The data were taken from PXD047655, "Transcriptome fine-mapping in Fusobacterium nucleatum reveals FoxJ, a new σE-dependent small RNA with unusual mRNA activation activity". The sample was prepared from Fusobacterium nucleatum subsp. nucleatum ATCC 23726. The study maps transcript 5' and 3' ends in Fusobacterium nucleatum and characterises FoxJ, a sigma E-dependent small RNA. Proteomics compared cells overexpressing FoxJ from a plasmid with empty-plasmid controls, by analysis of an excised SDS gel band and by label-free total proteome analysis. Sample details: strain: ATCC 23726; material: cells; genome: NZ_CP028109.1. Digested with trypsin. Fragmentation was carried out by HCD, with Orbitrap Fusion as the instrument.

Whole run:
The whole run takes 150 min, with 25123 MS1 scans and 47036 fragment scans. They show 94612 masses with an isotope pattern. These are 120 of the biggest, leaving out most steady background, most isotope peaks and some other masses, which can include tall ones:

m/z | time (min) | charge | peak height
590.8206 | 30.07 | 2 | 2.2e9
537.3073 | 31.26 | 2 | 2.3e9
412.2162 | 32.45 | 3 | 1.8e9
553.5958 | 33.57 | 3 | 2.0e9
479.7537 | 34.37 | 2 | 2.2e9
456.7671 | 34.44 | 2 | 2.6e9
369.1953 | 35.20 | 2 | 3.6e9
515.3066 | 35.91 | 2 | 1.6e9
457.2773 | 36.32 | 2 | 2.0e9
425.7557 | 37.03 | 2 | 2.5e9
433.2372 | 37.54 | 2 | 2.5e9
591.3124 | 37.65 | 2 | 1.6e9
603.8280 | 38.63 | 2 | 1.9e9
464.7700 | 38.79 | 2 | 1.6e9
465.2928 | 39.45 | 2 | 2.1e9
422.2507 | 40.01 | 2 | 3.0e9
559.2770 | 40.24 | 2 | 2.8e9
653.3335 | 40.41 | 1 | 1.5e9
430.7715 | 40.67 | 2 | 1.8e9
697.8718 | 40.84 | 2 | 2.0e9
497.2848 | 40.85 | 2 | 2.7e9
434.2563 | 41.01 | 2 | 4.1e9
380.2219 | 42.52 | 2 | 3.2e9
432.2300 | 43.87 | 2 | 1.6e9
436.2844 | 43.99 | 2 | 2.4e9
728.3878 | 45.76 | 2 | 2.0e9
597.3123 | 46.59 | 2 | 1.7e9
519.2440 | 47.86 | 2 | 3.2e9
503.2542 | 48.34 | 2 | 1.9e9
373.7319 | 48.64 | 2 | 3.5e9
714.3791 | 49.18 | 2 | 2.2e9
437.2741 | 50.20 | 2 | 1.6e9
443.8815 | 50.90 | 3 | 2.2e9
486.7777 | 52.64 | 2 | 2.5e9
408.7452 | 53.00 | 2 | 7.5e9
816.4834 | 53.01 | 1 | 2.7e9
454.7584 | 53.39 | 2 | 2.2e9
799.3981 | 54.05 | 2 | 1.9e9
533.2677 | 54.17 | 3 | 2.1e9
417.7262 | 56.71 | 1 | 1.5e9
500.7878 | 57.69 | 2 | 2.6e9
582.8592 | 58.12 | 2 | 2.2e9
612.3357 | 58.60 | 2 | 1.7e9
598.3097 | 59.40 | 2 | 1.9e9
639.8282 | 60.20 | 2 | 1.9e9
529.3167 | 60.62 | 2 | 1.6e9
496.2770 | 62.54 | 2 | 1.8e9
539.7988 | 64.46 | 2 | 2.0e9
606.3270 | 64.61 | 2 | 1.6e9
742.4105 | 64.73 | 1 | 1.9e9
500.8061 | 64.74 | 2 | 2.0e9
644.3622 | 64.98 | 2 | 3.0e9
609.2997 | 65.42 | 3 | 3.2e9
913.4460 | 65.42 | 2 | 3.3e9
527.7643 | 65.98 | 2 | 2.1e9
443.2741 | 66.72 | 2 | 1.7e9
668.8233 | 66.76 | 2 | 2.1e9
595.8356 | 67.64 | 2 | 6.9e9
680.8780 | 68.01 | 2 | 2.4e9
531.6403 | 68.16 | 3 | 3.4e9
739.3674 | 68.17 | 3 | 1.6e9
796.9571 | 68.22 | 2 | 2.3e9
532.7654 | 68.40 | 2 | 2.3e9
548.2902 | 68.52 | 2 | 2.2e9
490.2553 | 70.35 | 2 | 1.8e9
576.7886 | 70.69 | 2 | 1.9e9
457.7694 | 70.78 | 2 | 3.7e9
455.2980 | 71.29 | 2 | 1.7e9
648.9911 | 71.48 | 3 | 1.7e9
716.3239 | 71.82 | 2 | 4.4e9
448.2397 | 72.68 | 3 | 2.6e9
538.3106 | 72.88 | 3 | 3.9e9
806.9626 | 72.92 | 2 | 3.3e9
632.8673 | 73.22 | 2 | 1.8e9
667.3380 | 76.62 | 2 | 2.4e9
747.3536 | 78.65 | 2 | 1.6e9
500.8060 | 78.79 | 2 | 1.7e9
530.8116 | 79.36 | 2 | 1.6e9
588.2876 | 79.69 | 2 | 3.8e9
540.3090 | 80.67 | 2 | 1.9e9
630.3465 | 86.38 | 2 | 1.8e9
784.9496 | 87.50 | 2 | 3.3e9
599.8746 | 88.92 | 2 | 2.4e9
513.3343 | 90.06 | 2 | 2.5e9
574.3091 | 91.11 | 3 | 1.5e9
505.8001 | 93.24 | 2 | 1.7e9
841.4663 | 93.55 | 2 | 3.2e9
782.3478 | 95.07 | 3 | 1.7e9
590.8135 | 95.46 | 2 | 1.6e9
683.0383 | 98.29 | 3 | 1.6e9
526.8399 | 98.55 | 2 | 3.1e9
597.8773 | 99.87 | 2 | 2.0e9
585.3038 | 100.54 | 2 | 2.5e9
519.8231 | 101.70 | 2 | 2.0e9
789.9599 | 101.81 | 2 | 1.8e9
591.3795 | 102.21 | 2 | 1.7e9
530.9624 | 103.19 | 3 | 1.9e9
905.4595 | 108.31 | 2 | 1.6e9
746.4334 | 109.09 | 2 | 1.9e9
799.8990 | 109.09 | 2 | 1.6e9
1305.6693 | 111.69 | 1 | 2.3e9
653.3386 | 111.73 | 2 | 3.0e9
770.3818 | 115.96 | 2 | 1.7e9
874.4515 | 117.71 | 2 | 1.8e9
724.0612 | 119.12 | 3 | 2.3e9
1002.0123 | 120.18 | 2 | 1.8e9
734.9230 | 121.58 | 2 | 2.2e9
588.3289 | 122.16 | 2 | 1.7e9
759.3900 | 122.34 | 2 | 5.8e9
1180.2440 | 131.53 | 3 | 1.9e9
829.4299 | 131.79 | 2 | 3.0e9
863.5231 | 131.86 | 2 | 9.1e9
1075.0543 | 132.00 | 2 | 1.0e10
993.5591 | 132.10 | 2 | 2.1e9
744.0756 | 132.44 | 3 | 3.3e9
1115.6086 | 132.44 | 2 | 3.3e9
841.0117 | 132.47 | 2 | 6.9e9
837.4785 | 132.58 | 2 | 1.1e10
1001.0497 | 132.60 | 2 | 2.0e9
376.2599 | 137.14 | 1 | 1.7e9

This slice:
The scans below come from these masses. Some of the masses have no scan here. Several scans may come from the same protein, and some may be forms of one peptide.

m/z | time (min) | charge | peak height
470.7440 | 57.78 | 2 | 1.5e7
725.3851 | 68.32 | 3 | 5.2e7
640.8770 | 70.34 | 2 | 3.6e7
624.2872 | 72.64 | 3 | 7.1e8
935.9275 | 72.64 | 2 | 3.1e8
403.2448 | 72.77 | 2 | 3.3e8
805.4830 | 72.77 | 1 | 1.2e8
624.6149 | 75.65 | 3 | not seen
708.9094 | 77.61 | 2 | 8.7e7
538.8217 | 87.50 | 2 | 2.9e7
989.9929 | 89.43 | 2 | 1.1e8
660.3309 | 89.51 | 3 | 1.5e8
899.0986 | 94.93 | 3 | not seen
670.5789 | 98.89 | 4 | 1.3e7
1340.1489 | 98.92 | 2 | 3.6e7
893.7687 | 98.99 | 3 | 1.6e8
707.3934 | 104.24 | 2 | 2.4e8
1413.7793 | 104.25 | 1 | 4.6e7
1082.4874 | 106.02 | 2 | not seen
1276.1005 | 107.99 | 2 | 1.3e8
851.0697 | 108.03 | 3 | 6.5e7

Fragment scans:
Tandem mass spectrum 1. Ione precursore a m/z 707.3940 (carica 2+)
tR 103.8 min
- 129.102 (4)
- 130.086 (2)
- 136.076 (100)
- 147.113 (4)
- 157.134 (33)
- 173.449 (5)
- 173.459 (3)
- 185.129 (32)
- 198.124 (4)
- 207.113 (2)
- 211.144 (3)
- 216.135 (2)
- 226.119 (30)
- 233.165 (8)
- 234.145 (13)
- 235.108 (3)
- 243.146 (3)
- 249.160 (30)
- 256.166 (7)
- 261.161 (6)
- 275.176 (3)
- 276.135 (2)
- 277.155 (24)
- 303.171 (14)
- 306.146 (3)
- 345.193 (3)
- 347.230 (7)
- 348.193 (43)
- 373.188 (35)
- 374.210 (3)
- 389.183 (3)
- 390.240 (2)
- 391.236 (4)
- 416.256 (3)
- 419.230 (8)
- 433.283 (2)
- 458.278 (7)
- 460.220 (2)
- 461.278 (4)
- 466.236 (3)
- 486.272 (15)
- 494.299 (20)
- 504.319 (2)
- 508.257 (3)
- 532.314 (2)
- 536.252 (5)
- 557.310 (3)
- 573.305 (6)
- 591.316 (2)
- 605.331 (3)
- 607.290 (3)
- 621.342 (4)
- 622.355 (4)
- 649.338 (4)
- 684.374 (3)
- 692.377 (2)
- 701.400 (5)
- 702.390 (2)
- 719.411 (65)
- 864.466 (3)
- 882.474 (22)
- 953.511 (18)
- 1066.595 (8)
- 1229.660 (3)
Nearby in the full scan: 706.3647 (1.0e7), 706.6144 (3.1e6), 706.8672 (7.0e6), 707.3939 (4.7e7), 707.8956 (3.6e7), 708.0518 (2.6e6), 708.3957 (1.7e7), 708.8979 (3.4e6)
Proposed sequence: ALYLAYPQFLSK - 99%
Identified fragments: 129.102 = y_1-H2O | 130.086 = y_1-NH3 | 136.076 = imm. Y | 147.113 = y_1 | 157.134 = a_2 | 185.129 = b_2 | 198.124 = internal PQ-CO | 207.113 = internal AY-CO | 216.135 = y_2-H2O | 226.119 = internal PQ | 233.165 = internal FL-CO | 234.145 = y_2 | 235.108 = internal AY | 249.160 = internal LY-CO | 261.161 = internal FL | 276.135 = internal QF | 277.155 = internal LY | 347.230 = y_3 | 348.193 = b_3 | 373.188 = internal PQF | 389.183 = internal YPQ | 390.240 = internal LYL | 433.283 = a_4 | 460.220 = internal AYPQ | 461.278 = b_4 | 486.272 = internal PQFL | 494.299 = y_4 | 504.319 = a_5 | 532.314 = b_5 | 536.252 = internal YPQF | 573.305 = internal PQFLS | 605.331 = y_5-NH3 | 622.355 = y_5 | 701.400 = y_6-H2O | 702.390 = y_6-NH3 | 719.411 = y_6 | 864.466 = y_7-H2O | 882.474 = y_7 | 953.511 = y_8 | 1066.595 = y_9 | 1229.660 = y_10

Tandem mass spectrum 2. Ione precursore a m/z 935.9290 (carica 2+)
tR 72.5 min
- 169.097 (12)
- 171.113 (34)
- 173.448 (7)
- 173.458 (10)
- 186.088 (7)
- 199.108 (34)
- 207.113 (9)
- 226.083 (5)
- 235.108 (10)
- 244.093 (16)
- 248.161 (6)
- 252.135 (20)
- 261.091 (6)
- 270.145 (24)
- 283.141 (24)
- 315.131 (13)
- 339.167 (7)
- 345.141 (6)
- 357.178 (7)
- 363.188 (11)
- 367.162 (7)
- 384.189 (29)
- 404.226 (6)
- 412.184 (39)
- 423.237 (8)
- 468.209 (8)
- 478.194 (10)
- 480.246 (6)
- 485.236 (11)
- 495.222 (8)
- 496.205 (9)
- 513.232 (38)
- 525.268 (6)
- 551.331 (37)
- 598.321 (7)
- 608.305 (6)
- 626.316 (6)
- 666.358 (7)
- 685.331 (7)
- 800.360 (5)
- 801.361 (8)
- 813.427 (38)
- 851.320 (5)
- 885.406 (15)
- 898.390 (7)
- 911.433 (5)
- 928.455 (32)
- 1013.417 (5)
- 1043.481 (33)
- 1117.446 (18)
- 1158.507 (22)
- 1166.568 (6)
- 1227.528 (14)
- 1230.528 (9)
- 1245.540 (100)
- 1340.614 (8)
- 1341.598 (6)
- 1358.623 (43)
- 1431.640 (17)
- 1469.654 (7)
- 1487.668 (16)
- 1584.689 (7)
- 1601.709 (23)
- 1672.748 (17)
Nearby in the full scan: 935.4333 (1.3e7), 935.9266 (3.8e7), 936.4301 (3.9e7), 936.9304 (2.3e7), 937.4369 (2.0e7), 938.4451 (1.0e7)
Proposed sequence: TPANEISDDDFDRFTK - 99%
Identified fragments: 169.097 = internal PA | 171.113 = a_2 | 186.088 = internal AN | 199.108 = b_2 | 226.083 = internal NE-H2O | 244.093 = internal NE | 248.161 = y_2 | 252.135 = b_3-H2O | 270.145 = b_3 | 283.141 = internal PAN | 315.131 = internal ANE | 339.167 = internal NEI-H2O | 357.178 = internal NEI | 367.162 = b_4-NH3 | 384.189 = b_4 | 412.184 = internal PANE | 485.236 = a_5 | 495.222 = b_5-H2O | 496.205 = b_5-NH3 | 513.232 = b_5 | 525.268 = internal PANEI | 551.331 = y_4 | 598.321 = a_6 | 608.305 = b_6-H2O | 626.316 = b_6 | 666.358 = y_5 | 801.361 = y_13^2 | 813.427 = y_6 | 885.406 = y_15^2 | 911.433 = y_7-NH3 | 928.455 = y_7 | 1043.481 = y_8 | 1158.507 = y_9 | 1227.528 = y_10-H2O | 1245.540 = y_10 | 1340.614 = y_11-H2O | 1341.598 = y_11-NH3 | 1358.623 = y_11 | 1469.654 = y_12-H2O | 1487.668 = y_12 | 1584.689 = y_13-NH3 | 1601.709 = y_13 | 1672.748 = y_14

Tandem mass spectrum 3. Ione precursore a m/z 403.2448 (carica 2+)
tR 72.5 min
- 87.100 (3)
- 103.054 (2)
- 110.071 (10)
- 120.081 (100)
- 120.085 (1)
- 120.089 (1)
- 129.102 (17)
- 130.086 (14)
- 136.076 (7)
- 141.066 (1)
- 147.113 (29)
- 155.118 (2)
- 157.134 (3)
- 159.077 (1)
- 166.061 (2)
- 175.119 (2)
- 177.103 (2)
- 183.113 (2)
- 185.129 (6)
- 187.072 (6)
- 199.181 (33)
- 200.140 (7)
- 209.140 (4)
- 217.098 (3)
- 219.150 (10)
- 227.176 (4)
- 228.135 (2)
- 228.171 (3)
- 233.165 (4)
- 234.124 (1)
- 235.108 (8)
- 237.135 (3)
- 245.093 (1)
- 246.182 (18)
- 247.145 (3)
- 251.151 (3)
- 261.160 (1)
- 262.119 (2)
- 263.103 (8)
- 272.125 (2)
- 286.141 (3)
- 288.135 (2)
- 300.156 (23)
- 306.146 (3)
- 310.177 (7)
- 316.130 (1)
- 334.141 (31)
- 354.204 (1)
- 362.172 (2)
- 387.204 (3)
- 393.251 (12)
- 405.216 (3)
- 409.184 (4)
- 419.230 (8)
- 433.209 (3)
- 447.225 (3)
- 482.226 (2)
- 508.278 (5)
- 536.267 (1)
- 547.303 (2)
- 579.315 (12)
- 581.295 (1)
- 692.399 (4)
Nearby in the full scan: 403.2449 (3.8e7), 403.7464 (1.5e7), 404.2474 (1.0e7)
Proposed sequence: LLADFVK - 99%
Identified fragments: 120.081 = imm. F | 129.102 = y_1-H2O | 130.086 = y_1-NH3 | 147.113 = y_1 | 157.134 = internal LA-CO | 159.077 = internal AD-CO | 185.129 = internal LA | 187.072 = internal AD | 199.181 = a_2 | 219.150 = internal FV-CO | 227.176 = b_2 | 228.171 = y_2-H2O | 235.108 = internal DF-CO | 246.182 = y_2 | 247.145 = internal FV | 263.103 = internal DF | 300.156 = internal LAD | 334.141 = internal ADF | 362.172 = internal DFV | 393.251 = y_3 | 433.209 = internal ADFV | 447.225 = internal LADF | 508.278 = y_4 | 579.315 = y_5 | 692.399 = y_6

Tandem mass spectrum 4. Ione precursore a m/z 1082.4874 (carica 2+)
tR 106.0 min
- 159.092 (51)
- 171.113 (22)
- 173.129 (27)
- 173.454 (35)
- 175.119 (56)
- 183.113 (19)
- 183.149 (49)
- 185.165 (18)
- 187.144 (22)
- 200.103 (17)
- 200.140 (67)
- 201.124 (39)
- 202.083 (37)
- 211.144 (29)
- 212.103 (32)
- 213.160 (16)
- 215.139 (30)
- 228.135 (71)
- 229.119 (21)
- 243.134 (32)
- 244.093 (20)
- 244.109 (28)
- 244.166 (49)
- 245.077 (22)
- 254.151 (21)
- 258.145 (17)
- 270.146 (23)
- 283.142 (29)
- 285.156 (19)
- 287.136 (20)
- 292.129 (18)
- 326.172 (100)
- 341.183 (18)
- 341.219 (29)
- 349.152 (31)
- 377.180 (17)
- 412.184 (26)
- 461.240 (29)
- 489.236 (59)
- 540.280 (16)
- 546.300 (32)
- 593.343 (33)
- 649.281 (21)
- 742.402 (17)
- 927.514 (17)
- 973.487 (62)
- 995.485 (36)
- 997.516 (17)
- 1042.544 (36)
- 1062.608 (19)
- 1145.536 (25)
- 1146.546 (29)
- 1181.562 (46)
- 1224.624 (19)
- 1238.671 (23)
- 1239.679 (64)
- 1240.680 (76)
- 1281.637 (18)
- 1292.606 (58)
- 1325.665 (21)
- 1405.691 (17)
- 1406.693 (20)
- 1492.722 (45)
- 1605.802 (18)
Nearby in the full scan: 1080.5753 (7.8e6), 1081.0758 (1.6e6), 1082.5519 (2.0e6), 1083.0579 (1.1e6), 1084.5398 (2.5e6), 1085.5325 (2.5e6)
Proposed sequence: SNFYN(+0.98)EQVWYQVEVSDR - 45%; or SNFYNEQ(+0.98)VWYQVEVSDR - 10%; or SNFYNEQVWYQVEVSDR with an M+1 precursor - 5%
Either deamidation, or the instrument picked a heavier isotope.
Identified fragments, taking the likeliest candidate: 159.092 = imm. W | 175.119 = y_1 | 202.083 = b_2 | 349.152 = b_3 | 377.180 = y_3 | 489.236 = y_8-H2O^2 | 995.485 = y_8 | 1181.562 = y_9

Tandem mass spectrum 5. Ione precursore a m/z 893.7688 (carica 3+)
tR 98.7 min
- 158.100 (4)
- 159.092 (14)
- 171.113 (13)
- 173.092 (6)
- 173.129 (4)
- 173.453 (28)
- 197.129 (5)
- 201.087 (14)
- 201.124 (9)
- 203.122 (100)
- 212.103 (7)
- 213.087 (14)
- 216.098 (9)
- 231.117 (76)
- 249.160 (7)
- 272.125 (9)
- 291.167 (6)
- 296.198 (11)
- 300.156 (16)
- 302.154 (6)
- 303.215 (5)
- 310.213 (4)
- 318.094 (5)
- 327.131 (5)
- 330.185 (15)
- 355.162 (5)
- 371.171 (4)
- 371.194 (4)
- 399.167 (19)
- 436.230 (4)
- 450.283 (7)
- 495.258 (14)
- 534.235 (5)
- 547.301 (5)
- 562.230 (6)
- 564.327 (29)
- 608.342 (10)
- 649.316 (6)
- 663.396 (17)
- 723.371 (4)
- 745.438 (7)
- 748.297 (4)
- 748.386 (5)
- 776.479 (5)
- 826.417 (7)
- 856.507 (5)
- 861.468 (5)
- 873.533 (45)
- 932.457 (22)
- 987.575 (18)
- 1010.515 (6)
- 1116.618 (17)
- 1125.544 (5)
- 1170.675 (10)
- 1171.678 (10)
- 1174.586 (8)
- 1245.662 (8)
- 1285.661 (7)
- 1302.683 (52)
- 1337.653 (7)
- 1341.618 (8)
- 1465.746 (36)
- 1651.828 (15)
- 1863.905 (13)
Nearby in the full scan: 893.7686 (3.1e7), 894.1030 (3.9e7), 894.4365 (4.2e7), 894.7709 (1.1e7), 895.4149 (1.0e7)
Proposed sequence: VMVAEATNPDWYGEENPLVNFRK - 99%
Identified fragments: 159.092 = imm. W | 171.113 = internal VA | 173.092 = internal AT | 201.087 = internal AE | 203.122 = a_2 | 212.103 = internal NP | 213.087 = internal PD | 216.098 = internal TN | 231.117 = b_2 | 272.125 = internal AEA | 300.156 = internal VAE | 302.154 = internal MVA | 303.215 = y_2 | 310.213 = internal PLV | 327.131 = internal NPD | 330.185 = b_3 | 371.194 = internal VAEA | 399.167 = internal PDW | 450.283 = y_3 | 547.301 = y_4-NH3 | 562.230 = internal PDWY | 564.327 = y_4 | 663.396 = y_5 | 748.297 = internal PDWYGE | 776.479 = y_6 | 826.417 = y_13^2 | 856.507 = y_7-NH3 | 873.533 = y_7 | 932.457 = y_15^2 | 987.575 = y_8 | 1116.618 = y_9 | 1245.662 = y_10 | 1285.661 = y_11-NH3 | 1302.683 = y_11 | 1465.746 = y_12 | 1651.828 = y_13 | 1863.905 = y_15
Another precursor seems to contribute: ISLMSEDSSLDIGFGSK, charge 2, m/z 893.43; its peaks: 201.124 = b_2 | 291.167 = y_3 | 495.258 = y_5 | 608.342 = y_6 | 723.371 = y_7 | 1010.515 = y_10 | 1125.544 = y_11 | 1341.618 = y_13

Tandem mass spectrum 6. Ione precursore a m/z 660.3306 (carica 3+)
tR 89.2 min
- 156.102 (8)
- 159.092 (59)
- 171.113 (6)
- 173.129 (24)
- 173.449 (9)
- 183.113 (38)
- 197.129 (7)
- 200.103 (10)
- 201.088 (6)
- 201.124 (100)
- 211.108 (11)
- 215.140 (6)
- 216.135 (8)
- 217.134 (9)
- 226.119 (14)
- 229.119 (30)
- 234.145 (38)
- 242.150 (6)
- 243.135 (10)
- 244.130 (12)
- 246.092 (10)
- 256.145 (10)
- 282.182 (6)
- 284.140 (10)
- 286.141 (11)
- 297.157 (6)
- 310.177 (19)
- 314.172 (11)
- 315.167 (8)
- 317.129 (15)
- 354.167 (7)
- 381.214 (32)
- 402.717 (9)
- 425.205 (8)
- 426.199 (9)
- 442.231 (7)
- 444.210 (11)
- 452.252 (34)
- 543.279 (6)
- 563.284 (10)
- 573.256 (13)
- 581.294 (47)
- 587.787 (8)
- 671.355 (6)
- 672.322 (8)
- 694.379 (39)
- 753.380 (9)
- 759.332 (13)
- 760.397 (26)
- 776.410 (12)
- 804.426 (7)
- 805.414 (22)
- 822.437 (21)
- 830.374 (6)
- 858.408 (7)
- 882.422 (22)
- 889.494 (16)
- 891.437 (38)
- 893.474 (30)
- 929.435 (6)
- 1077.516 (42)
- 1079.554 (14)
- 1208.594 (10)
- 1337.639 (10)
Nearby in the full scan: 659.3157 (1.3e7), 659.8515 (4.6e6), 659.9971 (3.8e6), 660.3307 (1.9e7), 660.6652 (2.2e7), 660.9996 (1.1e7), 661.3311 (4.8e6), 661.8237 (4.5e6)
Proposed sequence: EVVADKEEWAQIEAFSK - 99%
Identified fragments: 159.092 = imm. W | 171.113 = internal VA | 200.103 = internal AQ | 201.088 = internal EA | 201.124 = a_2 | 211.108 = b_2-H2O | 215.140 = internal IE-CO | 216.135 = y_2-H2O | 229.119 = b_2 | 234.145 = y_2 | 242.150 = internal QI | 243.135 = internal IE | 244.130 = internal DK | 286.141 = internal VAD | 310.177 = b_3-H2O | 314.172 = internal IEA | 315.167 = internal ADK | 381.214 = y_3 | 402.717 = y_7-H2O^2 | 442.231 = internal AQIE | 444.210 = internal ADKE | 452.252 = y_4 | 563.284 = y_5-H2O | 581.294 = y_5 | 694.379 = y_6 | 753.380 = b_7-H2O | 804.426 = y_7-H2O | 805.414 = y_7-NH3 | 822.437 = y_7 | 882.422 = b_8-H2O | 893.474 = y_8 | 1079.554 = y_9 | 1208.594 = y_10 | 1337.639 = y_11

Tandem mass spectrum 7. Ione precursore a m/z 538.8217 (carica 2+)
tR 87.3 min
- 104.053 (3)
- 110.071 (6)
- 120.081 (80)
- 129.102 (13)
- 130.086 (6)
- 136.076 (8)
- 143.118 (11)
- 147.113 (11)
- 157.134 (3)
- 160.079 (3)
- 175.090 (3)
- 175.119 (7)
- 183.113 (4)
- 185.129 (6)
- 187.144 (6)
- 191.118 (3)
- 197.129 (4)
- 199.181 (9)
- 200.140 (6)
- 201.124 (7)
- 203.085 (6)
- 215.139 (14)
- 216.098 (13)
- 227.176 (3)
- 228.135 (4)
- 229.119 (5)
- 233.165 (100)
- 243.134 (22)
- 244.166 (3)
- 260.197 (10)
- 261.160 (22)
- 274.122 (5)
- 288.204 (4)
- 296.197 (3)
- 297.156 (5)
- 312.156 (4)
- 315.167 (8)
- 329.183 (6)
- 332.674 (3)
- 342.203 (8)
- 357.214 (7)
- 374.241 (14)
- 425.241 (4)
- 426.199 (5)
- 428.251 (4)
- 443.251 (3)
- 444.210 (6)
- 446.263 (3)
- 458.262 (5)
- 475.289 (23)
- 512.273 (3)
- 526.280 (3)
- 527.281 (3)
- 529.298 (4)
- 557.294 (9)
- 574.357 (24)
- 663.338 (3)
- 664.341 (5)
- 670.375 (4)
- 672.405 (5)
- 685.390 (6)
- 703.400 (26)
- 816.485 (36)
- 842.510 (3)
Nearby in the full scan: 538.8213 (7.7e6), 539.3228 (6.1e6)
Proposed sequence: FIIEVTNIK - 99%
Identified fragments: 120.081 = imm. F | 129.102 = y_1-H2O | 130.086 = y_1-NH3 | 147.113 = y_1 | 183.113 = internal VT-H2O | 199.181 = internal II-CO | 200.140 = internal NI-CO | 201.124 = internal VT | 215.139 = internal IE-CO | 216.098 = internal TN | 227.176 = internal II | 228.135 = internal NI | 229.119 = internal EV | 233.165 = a_2 | 243.134 = internal IE | 260.197 = y_2 | 261.160 = b_2 | 297.156 = internal VTN-H2O | 315.167 = internal VTN | 329.183 = internal TNI | 342.203 = internal IEV | 357.214 = y_3-NH3 | 374.241 = b_3 | 428.251 = internal VTNI | 443.251 = internal IEVT | 444.210 = internal EVTN | 458.262 = y_4-NH3 | 475.289 = y_4 | 574.357 = y_5 | 685.390 = b_6-H2O | 703.400 = b_6 | 816.485 = y_7

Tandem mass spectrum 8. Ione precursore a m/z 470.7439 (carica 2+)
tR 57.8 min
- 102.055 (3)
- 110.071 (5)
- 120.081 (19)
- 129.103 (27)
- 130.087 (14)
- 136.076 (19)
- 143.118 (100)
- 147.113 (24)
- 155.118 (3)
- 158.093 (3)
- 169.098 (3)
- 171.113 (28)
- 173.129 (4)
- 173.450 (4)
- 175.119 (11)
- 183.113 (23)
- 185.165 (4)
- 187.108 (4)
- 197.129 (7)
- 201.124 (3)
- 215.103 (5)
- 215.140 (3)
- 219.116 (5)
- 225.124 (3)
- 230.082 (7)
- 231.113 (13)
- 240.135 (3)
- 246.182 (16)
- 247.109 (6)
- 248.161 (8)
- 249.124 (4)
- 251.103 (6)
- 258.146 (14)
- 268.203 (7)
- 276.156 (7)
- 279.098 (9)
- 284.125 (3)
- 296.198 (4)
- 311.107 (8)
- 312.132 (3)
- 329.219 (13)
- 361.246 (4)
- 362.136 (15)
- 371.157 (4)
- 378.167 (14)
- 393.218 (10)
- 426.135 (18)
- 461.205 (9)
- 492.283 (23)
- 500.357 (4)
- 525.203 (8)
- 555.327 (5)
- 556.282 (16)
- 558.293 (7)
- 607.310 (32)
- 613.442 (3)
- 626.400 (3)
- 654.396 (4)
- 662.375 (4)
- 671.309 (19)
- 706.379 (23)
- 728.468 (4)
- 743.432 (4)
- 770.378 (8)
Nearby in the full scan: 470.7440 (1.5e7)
Proposed sequence: GLVDYM(+15.99)VK - 99%
Identified fragments: 129.103 = y_1-H2O | 130.087 = y_1-NH3 | 136.076 = imm. Y | 143.118 = a_2 | 147.113 = y_1 | 171.113 = b_2 | 246.182 = y_2 | 329.219 = y_3-CH4SO | 378.167 = internal VDY | 393.218 = y_3 | 426.135 = internal DYM(+15.99) | 492.283 = y_4-CH4SO | 525.203 = internal VDYM(+15.99) | 556.282 = y_4 | 607.310 = y_5-CH4SO | 671.309 = y_5 | 706.379 = y_6-CH4SO | 770.378 = y_6

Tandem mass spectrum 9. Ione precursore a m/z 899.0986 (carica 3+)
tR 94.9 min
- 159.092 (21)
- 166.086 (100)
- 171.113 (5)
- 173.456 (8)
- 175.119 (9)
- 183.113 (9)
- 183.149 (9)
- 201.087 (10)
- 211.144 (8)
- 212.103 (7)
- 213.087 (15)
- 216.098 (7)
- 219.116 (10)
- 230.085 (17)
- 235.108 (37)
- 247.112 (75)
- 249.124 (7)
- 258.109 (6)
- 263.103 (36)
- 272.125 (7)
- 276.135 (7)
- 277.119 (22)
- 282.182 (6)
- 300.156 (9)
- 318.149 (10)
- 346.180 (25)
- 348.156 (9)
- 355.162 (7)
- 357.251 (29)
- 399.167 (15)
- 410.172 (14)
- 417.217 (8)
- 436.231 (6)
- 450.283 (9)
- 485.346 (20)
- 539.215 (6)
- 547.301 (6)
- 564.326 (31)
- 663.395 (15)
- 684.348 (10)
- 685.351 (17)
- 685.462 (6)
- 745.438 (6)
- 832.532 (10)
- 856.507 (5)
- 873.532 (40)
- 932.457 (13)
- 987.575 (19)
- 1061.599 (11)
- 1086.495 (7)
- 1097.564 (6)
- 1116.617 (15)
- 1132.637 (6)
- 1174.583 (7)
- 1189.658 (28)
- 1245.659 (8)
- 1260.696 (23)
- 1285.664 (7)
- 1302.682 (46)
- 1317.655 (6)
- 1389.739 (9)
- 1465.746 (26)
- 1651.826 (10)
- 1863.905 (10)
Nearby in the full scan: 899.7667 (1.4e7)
Compared with scan 5, this peptide measures about 15.99 Da heavier. Shared peaks include scan 5's y_8, y_9, y_10, y_11, y_12, y_13, y_15 and y_15^2. Moved by the same mass: that scan's b_2 to 247.112, b_3 to 346.180.
Proposed sequence: VM(+15.99)VAEATNPDWYGEENPLVNFRK - 99%
Identified fragments: 159.092 = imm. W | 183.113 = b_2-CH4SO | 219.116 = a_2 | 247.112 = b_2 | 272.125 = internal AEA | 282.182 = b_3-CH4SO | 300.156 = internal VAE | 318.149 = internal M(+15.99)VA | 346.180 = b_3 | 399.167 = internal PDW | 417.217 = b_4 | 450.283 = y_3 | 547.301 = y_4-NH3 | 564.326 = y_4 | 663.395 = y_5 | 856.507 = y_7-NH3 | 873.532 = y_7 | 932.457 = y_15^2 | 987.575 = y_8 | 1116.617 = y_9 | 1245.659 = y_10 | 1285.664 = y_11-NH3 | 1302.682 = y_11 | 1465.746 = y_12 | 1651.826 = y_13 | 1863.905 = y_15

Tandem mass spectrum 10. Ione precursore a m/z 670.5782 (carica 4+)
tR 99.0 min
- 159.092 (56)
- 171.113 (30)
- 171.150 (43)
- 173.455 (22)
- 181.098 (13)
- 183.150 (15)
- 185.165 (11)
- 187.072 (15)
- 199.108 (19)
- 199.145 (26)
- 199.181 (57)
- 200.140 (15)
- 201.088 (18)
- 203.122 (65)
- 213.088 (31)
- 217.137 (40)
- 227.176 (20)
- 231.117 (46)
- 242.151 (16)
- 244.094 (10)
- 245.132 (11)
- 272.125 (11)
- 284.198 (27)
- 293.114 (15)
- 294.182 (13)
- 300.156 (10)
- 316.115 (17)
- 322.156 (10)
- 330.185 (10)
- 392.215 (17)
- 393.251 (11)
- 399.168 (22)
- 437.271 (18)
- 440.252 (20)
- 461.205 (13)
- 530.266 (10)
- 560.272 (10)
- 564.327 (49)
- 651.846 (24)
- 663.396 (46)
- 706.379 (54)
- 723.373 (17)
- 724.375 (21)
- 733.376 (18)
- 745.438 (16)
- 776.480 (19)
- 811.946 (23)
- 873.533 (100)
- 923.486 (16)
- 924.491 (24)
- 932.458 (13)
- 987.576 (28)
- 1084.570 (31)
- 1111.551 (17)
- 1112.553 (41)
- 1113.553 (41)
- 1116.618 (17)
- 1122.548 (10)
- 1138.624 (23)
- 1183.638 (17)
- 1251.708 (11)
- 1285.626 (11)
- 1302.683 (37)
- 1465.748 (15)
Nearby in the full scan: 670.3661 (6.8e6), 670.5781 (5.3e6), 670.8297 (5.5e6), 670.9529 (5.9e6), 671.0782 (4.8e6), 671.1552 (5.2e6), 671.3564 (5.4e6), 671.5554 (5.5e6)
The same neutral mass as scan 5, at another charge and at about the same time. Shared peaks include scan 5's y_5, y_6, y_7, y_8, y_9, y_11, y_12 and y_15^2.
Proposed sequence: VMVAEATNPDWYGEENPLVNFRK - 99%
Identified fragments: 159.092 = imm. W | 203.122 = a_2 | 231.117 = b_2 | 272.125 = internal AEA | 300.156 = internal VAE | 316.115 = internal GEE | 330.185 = b_3 | 399.168 = internal PDW | 437.271 = y_7^2 | 530.266 = b_5 | 564.327 = y_4 | 651.846 = y_11^2 | 663.396 = y_5 | 724.375 = y_12-H2O^2 | 733.376 = y_12^2 | 776.480 = y_6 | 873.533 = y_7 | 932.458 = y_15^2 | 987.576 = y_8 | 1116.618 = y_9 | 1302.683 = y_11 | 1465.748 = y_12
Another precursor seems to contribute: LLGMSITMVSSAK, charge 2, m/z 669.36; its peaks: 227.176 = b_2 | 284.198 = b_3 | 392.215 = y_4 | 723.373 = y_7 | 923.486 = y_9 | 1111.551 = y_11

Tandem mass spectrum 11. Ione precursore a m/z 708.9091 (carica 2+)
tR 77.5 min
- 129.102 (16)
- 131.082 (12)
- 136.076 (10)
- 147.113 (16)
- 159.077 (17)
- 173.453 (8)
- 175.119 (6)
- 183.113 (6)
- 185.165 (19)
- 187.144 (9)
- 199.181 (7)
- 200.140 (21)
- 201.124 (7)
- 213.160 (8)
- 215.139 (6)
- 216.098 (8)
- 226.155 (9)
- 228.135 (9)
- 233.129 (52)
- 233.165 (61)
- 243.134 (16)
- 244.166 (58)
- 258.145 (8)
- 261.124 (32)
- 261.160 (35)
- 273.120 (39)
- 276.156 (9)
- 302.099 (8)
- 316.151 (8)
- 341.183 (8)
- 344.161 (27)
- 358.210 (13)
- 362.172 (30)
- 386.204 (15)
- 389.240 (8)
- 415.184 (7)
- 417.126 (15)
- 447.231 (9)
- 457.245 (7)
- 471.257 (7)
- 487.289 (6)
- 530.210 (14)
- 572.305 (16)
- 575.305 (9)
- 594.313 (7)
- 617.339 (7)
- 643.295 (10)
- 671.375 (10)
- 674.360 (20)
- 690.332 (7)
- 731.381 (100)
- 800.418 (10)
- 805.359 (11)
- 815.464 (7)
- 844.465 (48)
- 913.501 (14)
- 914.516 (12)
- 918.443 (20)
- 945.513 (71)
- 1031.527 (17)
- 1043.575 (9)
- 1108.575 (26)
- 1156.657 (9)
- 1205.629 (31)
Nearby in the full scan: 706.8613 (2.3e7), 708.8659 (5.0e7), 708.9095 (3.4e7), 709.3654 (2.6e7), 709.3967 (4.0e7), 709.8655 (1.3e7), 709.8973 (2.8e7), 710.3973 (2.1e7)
Against scan 7, this peptide measures about 340.17 Da heavier. Shared peaks include scan 7's b_2 and y_1. Moved by the same mass: scan 7's y_4 to 815.464 (y_7 here), y_7 to 1156.657 (y_10 here).
Proposed sequence: FIIEVTNIKDPK - 99%
Identified fragments: 129.102 = y_1-H2O | 147.113 = y_1 | 226.155 = y_2-H2O | 233.165 = a_2 | 244.166 = y_2 | 261.160 = b_2 | 341.183 = y_3-H2O | 471.257 = internal NIKD | 487.289 = y_4 | 800.418 = b_7-NH3 | 815.464 = y_7 | 913.501 = b_8-NH3 | 1043.575 = y_9 | 1156.657 = y_10
Another precursor seems to contribute: SANIILDDADIEK, charge 2, m/z 708.87; its peaks: 159.077 = b_2 | 273.120 = b_3 | 276.156 = y_2 | 386.204 = b_4 | 389.240 = y_3 | 575.305 = y_5 | 690.332 = y_6 | 805.359 = y_7 | 918.443 = y_8 | 1031.527 = y_9

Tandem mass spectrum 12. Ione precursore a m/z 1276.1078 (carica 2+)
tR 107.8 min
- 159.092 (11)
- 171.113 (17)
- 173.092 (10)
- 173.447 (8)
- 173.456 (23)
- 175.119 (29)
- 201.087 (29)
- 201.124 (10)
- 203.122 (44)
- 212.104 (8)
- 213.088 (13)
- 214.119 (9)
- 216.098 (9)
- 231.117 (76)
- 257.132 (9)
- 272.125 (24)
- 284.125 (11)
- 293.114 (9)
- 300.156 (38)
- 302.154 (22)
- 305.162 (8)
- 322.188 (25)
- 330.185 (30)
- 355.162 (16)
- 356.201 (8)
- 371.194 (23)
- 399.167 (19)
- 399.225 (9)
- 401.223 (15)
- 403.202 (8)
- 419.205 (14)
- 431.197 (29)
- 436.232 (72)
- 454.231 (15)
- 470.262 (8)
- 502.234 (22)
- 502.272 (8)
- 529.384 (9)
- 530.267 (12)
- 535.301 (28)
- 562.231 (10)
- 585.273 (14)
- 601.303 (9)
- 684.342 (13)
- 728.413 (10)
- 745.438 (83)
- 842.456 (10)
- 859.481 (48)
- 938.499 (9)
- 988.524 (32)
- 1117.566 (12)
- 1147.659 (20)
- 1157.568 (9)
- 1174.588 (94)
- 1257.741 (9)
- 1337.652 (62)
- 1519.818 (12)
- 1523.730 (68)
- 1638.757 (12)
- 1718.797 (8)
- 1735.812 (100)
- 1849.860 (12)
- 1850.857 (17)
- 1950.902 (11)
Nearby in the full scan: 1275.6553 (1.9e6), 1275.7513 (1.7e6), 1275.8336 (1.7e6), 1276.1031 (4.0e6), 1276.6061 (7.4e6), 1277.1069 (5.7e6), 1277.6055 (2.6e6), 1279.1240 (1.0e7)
Compared with scan 10, this peptide measures about 128.08 Da lighter. Shared peaks include that scan's b_2, b_3 and b_5. Moved by the same mass: that scan's y_5 to 535.301 (y_4 here), y_7 to 745.438 (y_6 here), y_8 to 859.481 (y_7 here), y_9 to 988.524 (y_8 here), y_11 to 1174.588 (y_10 here).
Proposed sequence: VMVAEATNPDWYGEENPLVNFR - 90%
Identified fragments: 159.092 = imm. W | 171.113 = internal VA | 173.092 = internal AT | 175.119 = y_1 | 201.087 = internal AE | 203.122 = a_2 | 212.104 = internal NP | 213.088 = internal PD | 214.119 = internal VN | 216.098 = internal TN | 231.117 = b_2 | 272.125 = internal AEA | 300.156 = internal VAE | 302.154 = internal MVA | 305.162 = y_2-NH3 | 322.188 = y_2 | 330.185 = b_3 | 371.194 = internal VAEA | 399.167 = internal PDW | 401.223 = b_4 | 419.205 = y_3-NH3 | 431.197 = internal MVAE | 436.232 = y_3 | 454.231 = internal ENPL | 502.272 = a_5 | 530.267 = b_5 | 535.301 = y_4 | 562.231 = internal PDWY | 601.303 = b_6 | 684.342 = b_7-H2O | 728.413 = y_6-NH3 | 745.438 = y_6 | 842.456 = y_7-NH3 | 859.481 = y_7 | 988.524 = y_8 | 1117.566 = y_9 | 1157.568 = y_10-NH3 | 1174.588 = y_10 | 1337.652 = y_11 | 1523.730 = y_12 | 1638.757 = y_13 | 1718.797 = y_14-NH3 | 1735.812 = y_14 | 1849.860 = y_15 | 1850.857 = y_15 13C | 1950.902 = y_16

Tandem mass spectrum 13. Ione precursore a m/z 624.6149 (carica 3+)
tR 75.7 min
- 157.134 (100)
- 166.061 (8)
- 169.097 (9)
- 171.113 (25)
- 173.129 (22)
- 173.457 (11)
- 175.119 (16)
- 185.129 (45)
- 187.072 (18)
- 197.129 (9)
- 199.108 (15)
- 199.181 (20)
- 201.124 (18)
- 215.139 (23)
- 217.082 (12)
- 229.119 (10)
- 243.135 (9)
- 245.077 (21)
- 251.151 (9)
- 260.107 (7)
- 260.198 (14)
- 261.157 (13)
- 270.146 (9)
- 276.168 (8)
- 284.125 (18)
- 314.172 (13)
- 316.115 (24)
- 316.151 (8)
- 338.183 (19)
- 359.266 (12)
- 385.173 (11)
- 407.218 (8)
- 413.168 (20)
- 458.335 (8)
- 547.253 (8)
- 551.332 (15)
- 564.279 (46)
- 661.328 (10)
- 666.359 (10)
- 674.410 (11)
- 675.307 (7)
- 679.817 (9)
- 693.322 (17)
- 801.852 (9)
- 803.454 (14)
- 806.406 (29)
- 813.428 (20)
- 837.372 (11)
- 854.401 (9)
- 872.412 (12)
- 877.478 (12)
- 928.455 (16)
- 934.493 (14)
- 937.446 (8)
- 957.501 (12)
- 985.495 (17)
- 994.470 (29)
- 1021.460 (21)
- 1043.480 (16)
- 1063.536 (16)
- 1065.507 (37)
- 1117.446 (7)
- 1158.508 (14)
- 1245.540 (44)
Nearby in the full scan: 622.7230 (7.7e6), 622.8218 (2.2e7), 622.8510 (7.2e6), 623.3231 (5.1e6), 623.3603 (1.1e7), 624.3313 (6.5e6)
Relative to scan 2, the neutral mass is about 0.98 Da heavier. Recurring here: scan 2's b_3, y_4, y_5, y_6, y_7, y_8, y_9 and y_10. Moved by the same mass, divided by the ion's charge: that scan's b_4 to 385.173, y_13^2 to 801.852.
Proposed sequence: TPAN(+0.98)EISDDDFDRFTK - 99%
Identified fragments: 171.113 = a_2 | 199.108 = b_2 | 270.146 = b_3 | 276.168 = y_4^2 | 284.125 = internal PAN(+0.98) | 316.115 = internal AN(+0.98)E | 316.151 = internal ISD | 385.173 = b_4 | 407.218 = y_6^2 | 413.168 = internal PAN(+0.98)E | 551.332 = y_4 | 666.359 = y_5 | 679.817 = y_11^2 | 801.852 = y_13^2 | 813.428 = y_6 | 837.372 = y_14^2 | 928.455 = y_7 | 1043.480 = y_8 | 1158.508 = y_9 | 1245.540 = y_10

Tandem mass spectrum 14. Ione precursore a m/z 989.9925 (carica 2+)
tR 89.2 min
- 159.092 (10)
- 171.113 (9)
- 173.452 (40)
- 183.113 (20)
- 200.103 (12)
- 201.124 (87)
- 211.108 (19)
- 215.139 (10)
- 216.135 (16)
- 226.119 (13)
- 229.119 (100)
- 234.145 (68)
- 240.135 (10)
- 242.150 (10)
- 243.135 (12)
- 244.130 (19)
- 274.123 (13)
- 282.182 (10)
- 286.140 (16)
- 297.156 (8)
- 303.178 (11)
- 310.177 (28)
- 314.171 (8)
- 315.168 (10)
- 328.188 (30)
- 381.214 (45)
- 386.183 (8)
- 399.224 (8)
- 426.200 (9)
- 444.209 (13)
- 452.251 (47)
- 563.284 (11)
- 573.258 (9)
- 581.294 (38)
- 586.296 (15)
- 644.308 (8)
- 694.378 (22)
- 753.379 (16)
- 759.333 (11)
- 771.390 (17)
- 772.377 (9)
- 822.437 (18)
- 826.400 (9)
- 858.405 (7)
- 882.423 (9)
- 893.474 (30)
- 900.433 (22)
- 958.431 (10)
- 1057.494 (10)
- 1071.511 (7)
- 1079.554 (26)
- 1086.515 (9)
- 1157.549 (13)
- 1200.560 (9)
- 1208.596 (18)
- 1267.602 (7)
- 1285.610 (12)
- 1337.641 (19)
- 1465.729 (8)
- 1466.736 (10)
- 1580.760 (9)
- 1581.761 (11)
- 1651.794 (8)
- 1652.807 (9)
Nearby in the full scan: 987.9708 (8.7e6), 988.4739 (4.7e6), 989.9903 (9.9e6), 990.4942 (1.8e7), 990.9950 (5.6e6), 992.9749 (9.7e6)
The same neutral mass as scan 6, in a different charge state and at about the same time. Recurring here: that scan's y_4, y_5, y_6, y_7, y_8, y_9, y_10 and y_11.
Proposed sequence: EVVADKEEWAQIEAFSK - 99%
Identified fragments: 159.092 = imm. W | 171.113 = internal VA | 200.103 = internal AQ | 201.124 = a_2 | 211.108 = b_2-H2O | 215.139 = internal IE-CO | 216.135 = y_2-H2O | 229.119 = b_2 | 234.145 = y_2 | 242.150 = internal QI | 243.135 = internal IE | 244.130 = internal DK | 286.140 = internal VAD | 310.177 = b_3-H2O | 314.171 = internal IEA | 315.168 = internal ADK | 328.188 = b_3 | 381.214 = y_3 | 386.183 = internal WAQ | 399.224 = b_4 | 444.209 = internal ADKE | 452.251 = y_4 | 563.284 = y_5-H2O | 581.294 = y_5 | 694.378 = y_6 | 753.379 = b_7-H2O | 771.390 = b_7 | 822.437 = y_7 | 826.400 = y_14^2 | 882.423 = b_8-H2O | 893.474 = y_8 | 900.433 = b_8 | 1079.554 = y_9 | 1086.515 = b_9 | 1157.549 = b_10 | 1208.596 = y_10 | 1267.602 = b_11-H2O | 1285.610 = b_11 | 1337.641 = y_11 | 1465.729 = y_12 | 1466.736 = y_12 13C | 1580.760 = y_13 | 1581.761 = y_13 13C | 1651.794 = y_14 | 1652.807 = y_14 13C

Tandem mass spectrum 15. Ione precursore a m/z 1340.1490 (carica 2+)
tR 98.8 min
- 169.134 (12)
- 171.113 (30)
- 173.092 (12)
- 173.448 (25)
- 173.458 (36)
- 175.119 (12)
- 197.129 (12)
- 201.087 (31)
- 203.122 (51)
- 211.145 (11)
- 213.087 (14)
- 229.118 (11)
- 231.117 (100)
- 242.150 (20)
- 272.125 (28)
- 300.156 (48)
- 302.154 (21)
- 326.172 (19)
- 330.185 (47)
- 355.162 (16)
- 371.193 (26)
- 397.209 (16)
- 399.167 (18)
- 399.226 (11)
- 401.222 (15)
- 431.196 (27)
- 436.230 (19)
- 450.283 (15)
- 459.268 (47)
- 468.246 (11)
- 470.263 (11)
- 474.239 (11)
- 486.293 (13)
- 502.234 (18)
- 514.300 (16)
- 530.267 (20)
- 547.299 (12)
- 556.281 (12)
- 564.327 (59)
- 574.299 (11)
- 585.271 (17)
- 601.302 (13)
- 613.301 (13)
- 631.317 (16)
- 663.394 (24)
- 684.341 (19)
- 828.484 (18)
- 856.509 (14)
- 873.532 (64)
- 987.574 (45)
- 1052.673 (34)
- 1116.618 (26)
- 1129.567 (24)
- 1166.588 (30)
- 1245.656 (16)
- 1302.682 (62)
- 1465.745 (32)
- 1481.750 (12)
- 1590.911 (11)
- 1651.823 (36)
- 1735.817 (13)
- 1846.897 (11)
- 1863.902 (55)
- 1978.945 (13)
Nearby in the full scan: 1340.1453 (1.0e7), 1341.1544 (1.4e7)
The same neutral mass as scan 10, at another charge and at about the same time. Shared peaks include scan 10's b_5, y_4, y_5, y_7, y_8, y_9, y_11 and y_12.
Proposed sequence: VMVAEATNPDWYGEENPLVNFRK - 99%
Identified fragments: 171.113 = internal VA | 173.092 = internal AT | 201.087 = internal AE | 203.122 = a_2 | 211.145 = internal PL | 213.087 = internal PD | 231.117 = b_2 | 272.125 = internal AEA | 300.156 = internal VAE | 302.154 = internal MVA | 330.185 = b_3 | 371.193 = internal VAEA | 399.167 = internal PDW | 401.222 = b_4 | 431.196 = internal MVAE | 450.283 = y_3 | 530.267 = b_5 | 547.299 = y_4-NH3 | 564.327 = y_4 | 601.302 = b_6 | 663.394 = y_5 | 684.341 = b_7-H2O | 856.509 = y_7-NH3 | 873.532 = y_7 | 987.574 = y_8 | 1116.618 = y_9 | 1245.656 = y_10 | 1302.682 = y_11 | 1465.745 = y_12 | 1651.823 = y_13 | 1863.902 = y_15

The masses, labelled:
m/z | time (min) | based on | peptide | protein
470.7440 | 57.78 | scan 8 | GLVDYM(+15.99)VK | Lipoprotein (D5RFL3)
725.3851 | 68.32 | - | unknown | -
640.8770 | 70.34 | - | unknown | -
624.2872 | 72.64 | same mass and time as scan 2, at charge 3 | TPANEISDDDFDRFTK | Lipoprotein (D5RFL3)
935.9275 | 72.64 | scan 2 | TPANEISDDDFDRFTK | Lipoprotein (D5RFL3)
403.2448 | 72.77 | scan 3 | LLADFVK | Lipoprotein (D5RFL3)
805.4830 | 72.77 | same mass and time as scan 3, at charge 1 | LLADFVK | Lipoprotein (D5RFL3)
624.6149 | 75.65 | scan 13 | TPAN(+0.98)EISDDDFDRFTK | Lipoprotein (D5RFL3)
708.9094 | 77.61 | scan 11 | FIIEVTNIKDPK | Lipoprotein (D5RFL3)
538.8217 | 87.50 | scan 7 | FIIEVTNIK | Lipoprotein (D5RFL3)
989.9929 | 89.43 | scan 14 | EVVADKEEWAQIEAFSK | Lipoprotein (D5RFL3)
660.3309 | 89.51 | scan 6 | EVVADKEEWAQIEAFSK | Lipoprotein (D5RFL3)
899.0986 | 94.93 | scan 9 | VM(+15.99)VAEATNPDWYGEENPLVNFRK | Lipoprotein (D5RFL3)
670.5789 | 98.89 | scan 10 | VMVAEATNPDWYGEENPLVNFRK | Lipoprotein (D5RFL3)
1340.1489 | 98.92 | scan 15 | VMVAEATNPDWYGEENPLVNFRK | Lipoprotein (D5RFL3)
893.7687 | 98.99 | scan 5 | VMVAEATNPDWYGEENPLVNFRK | Lipoprotein (D5RFL3)
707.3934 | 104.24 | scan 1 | ALYLAYPQFLSK | Lipoprotein (D5RFL3)
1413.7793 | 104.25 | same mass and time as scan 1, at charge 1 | ALYLAYPQFLSK | Lipoprotein (D5RFL3)
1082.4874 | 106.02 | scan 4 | SNFYN(+0.98)EQVWYQVEVSDR (only a guess) | Lipoprotein (D5RFL3), if the peptide is right
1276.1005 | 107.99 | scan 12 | VMVAEATNPDWYGEENPLVNFR | Lipoprotein (D5RFL3)
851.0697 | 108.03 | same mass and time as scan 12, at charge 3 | VMVAEATNPDWYGEENPLVNFR | Lipoprotein (D5RFL3)

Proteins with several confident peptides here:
- Scans 1, 2, 3, 5, 6, 7, 8, 9, 10, 11, 12, 13, 14 and 15: 9 peptides of Lipoprotein (HMPREF0397_1998, D5RFL3). These scans cover residues 48-70, 88-103, 116-135, 151-167, 182-188 and 231-242 of its 248 residues. Scan 4 may belong here too.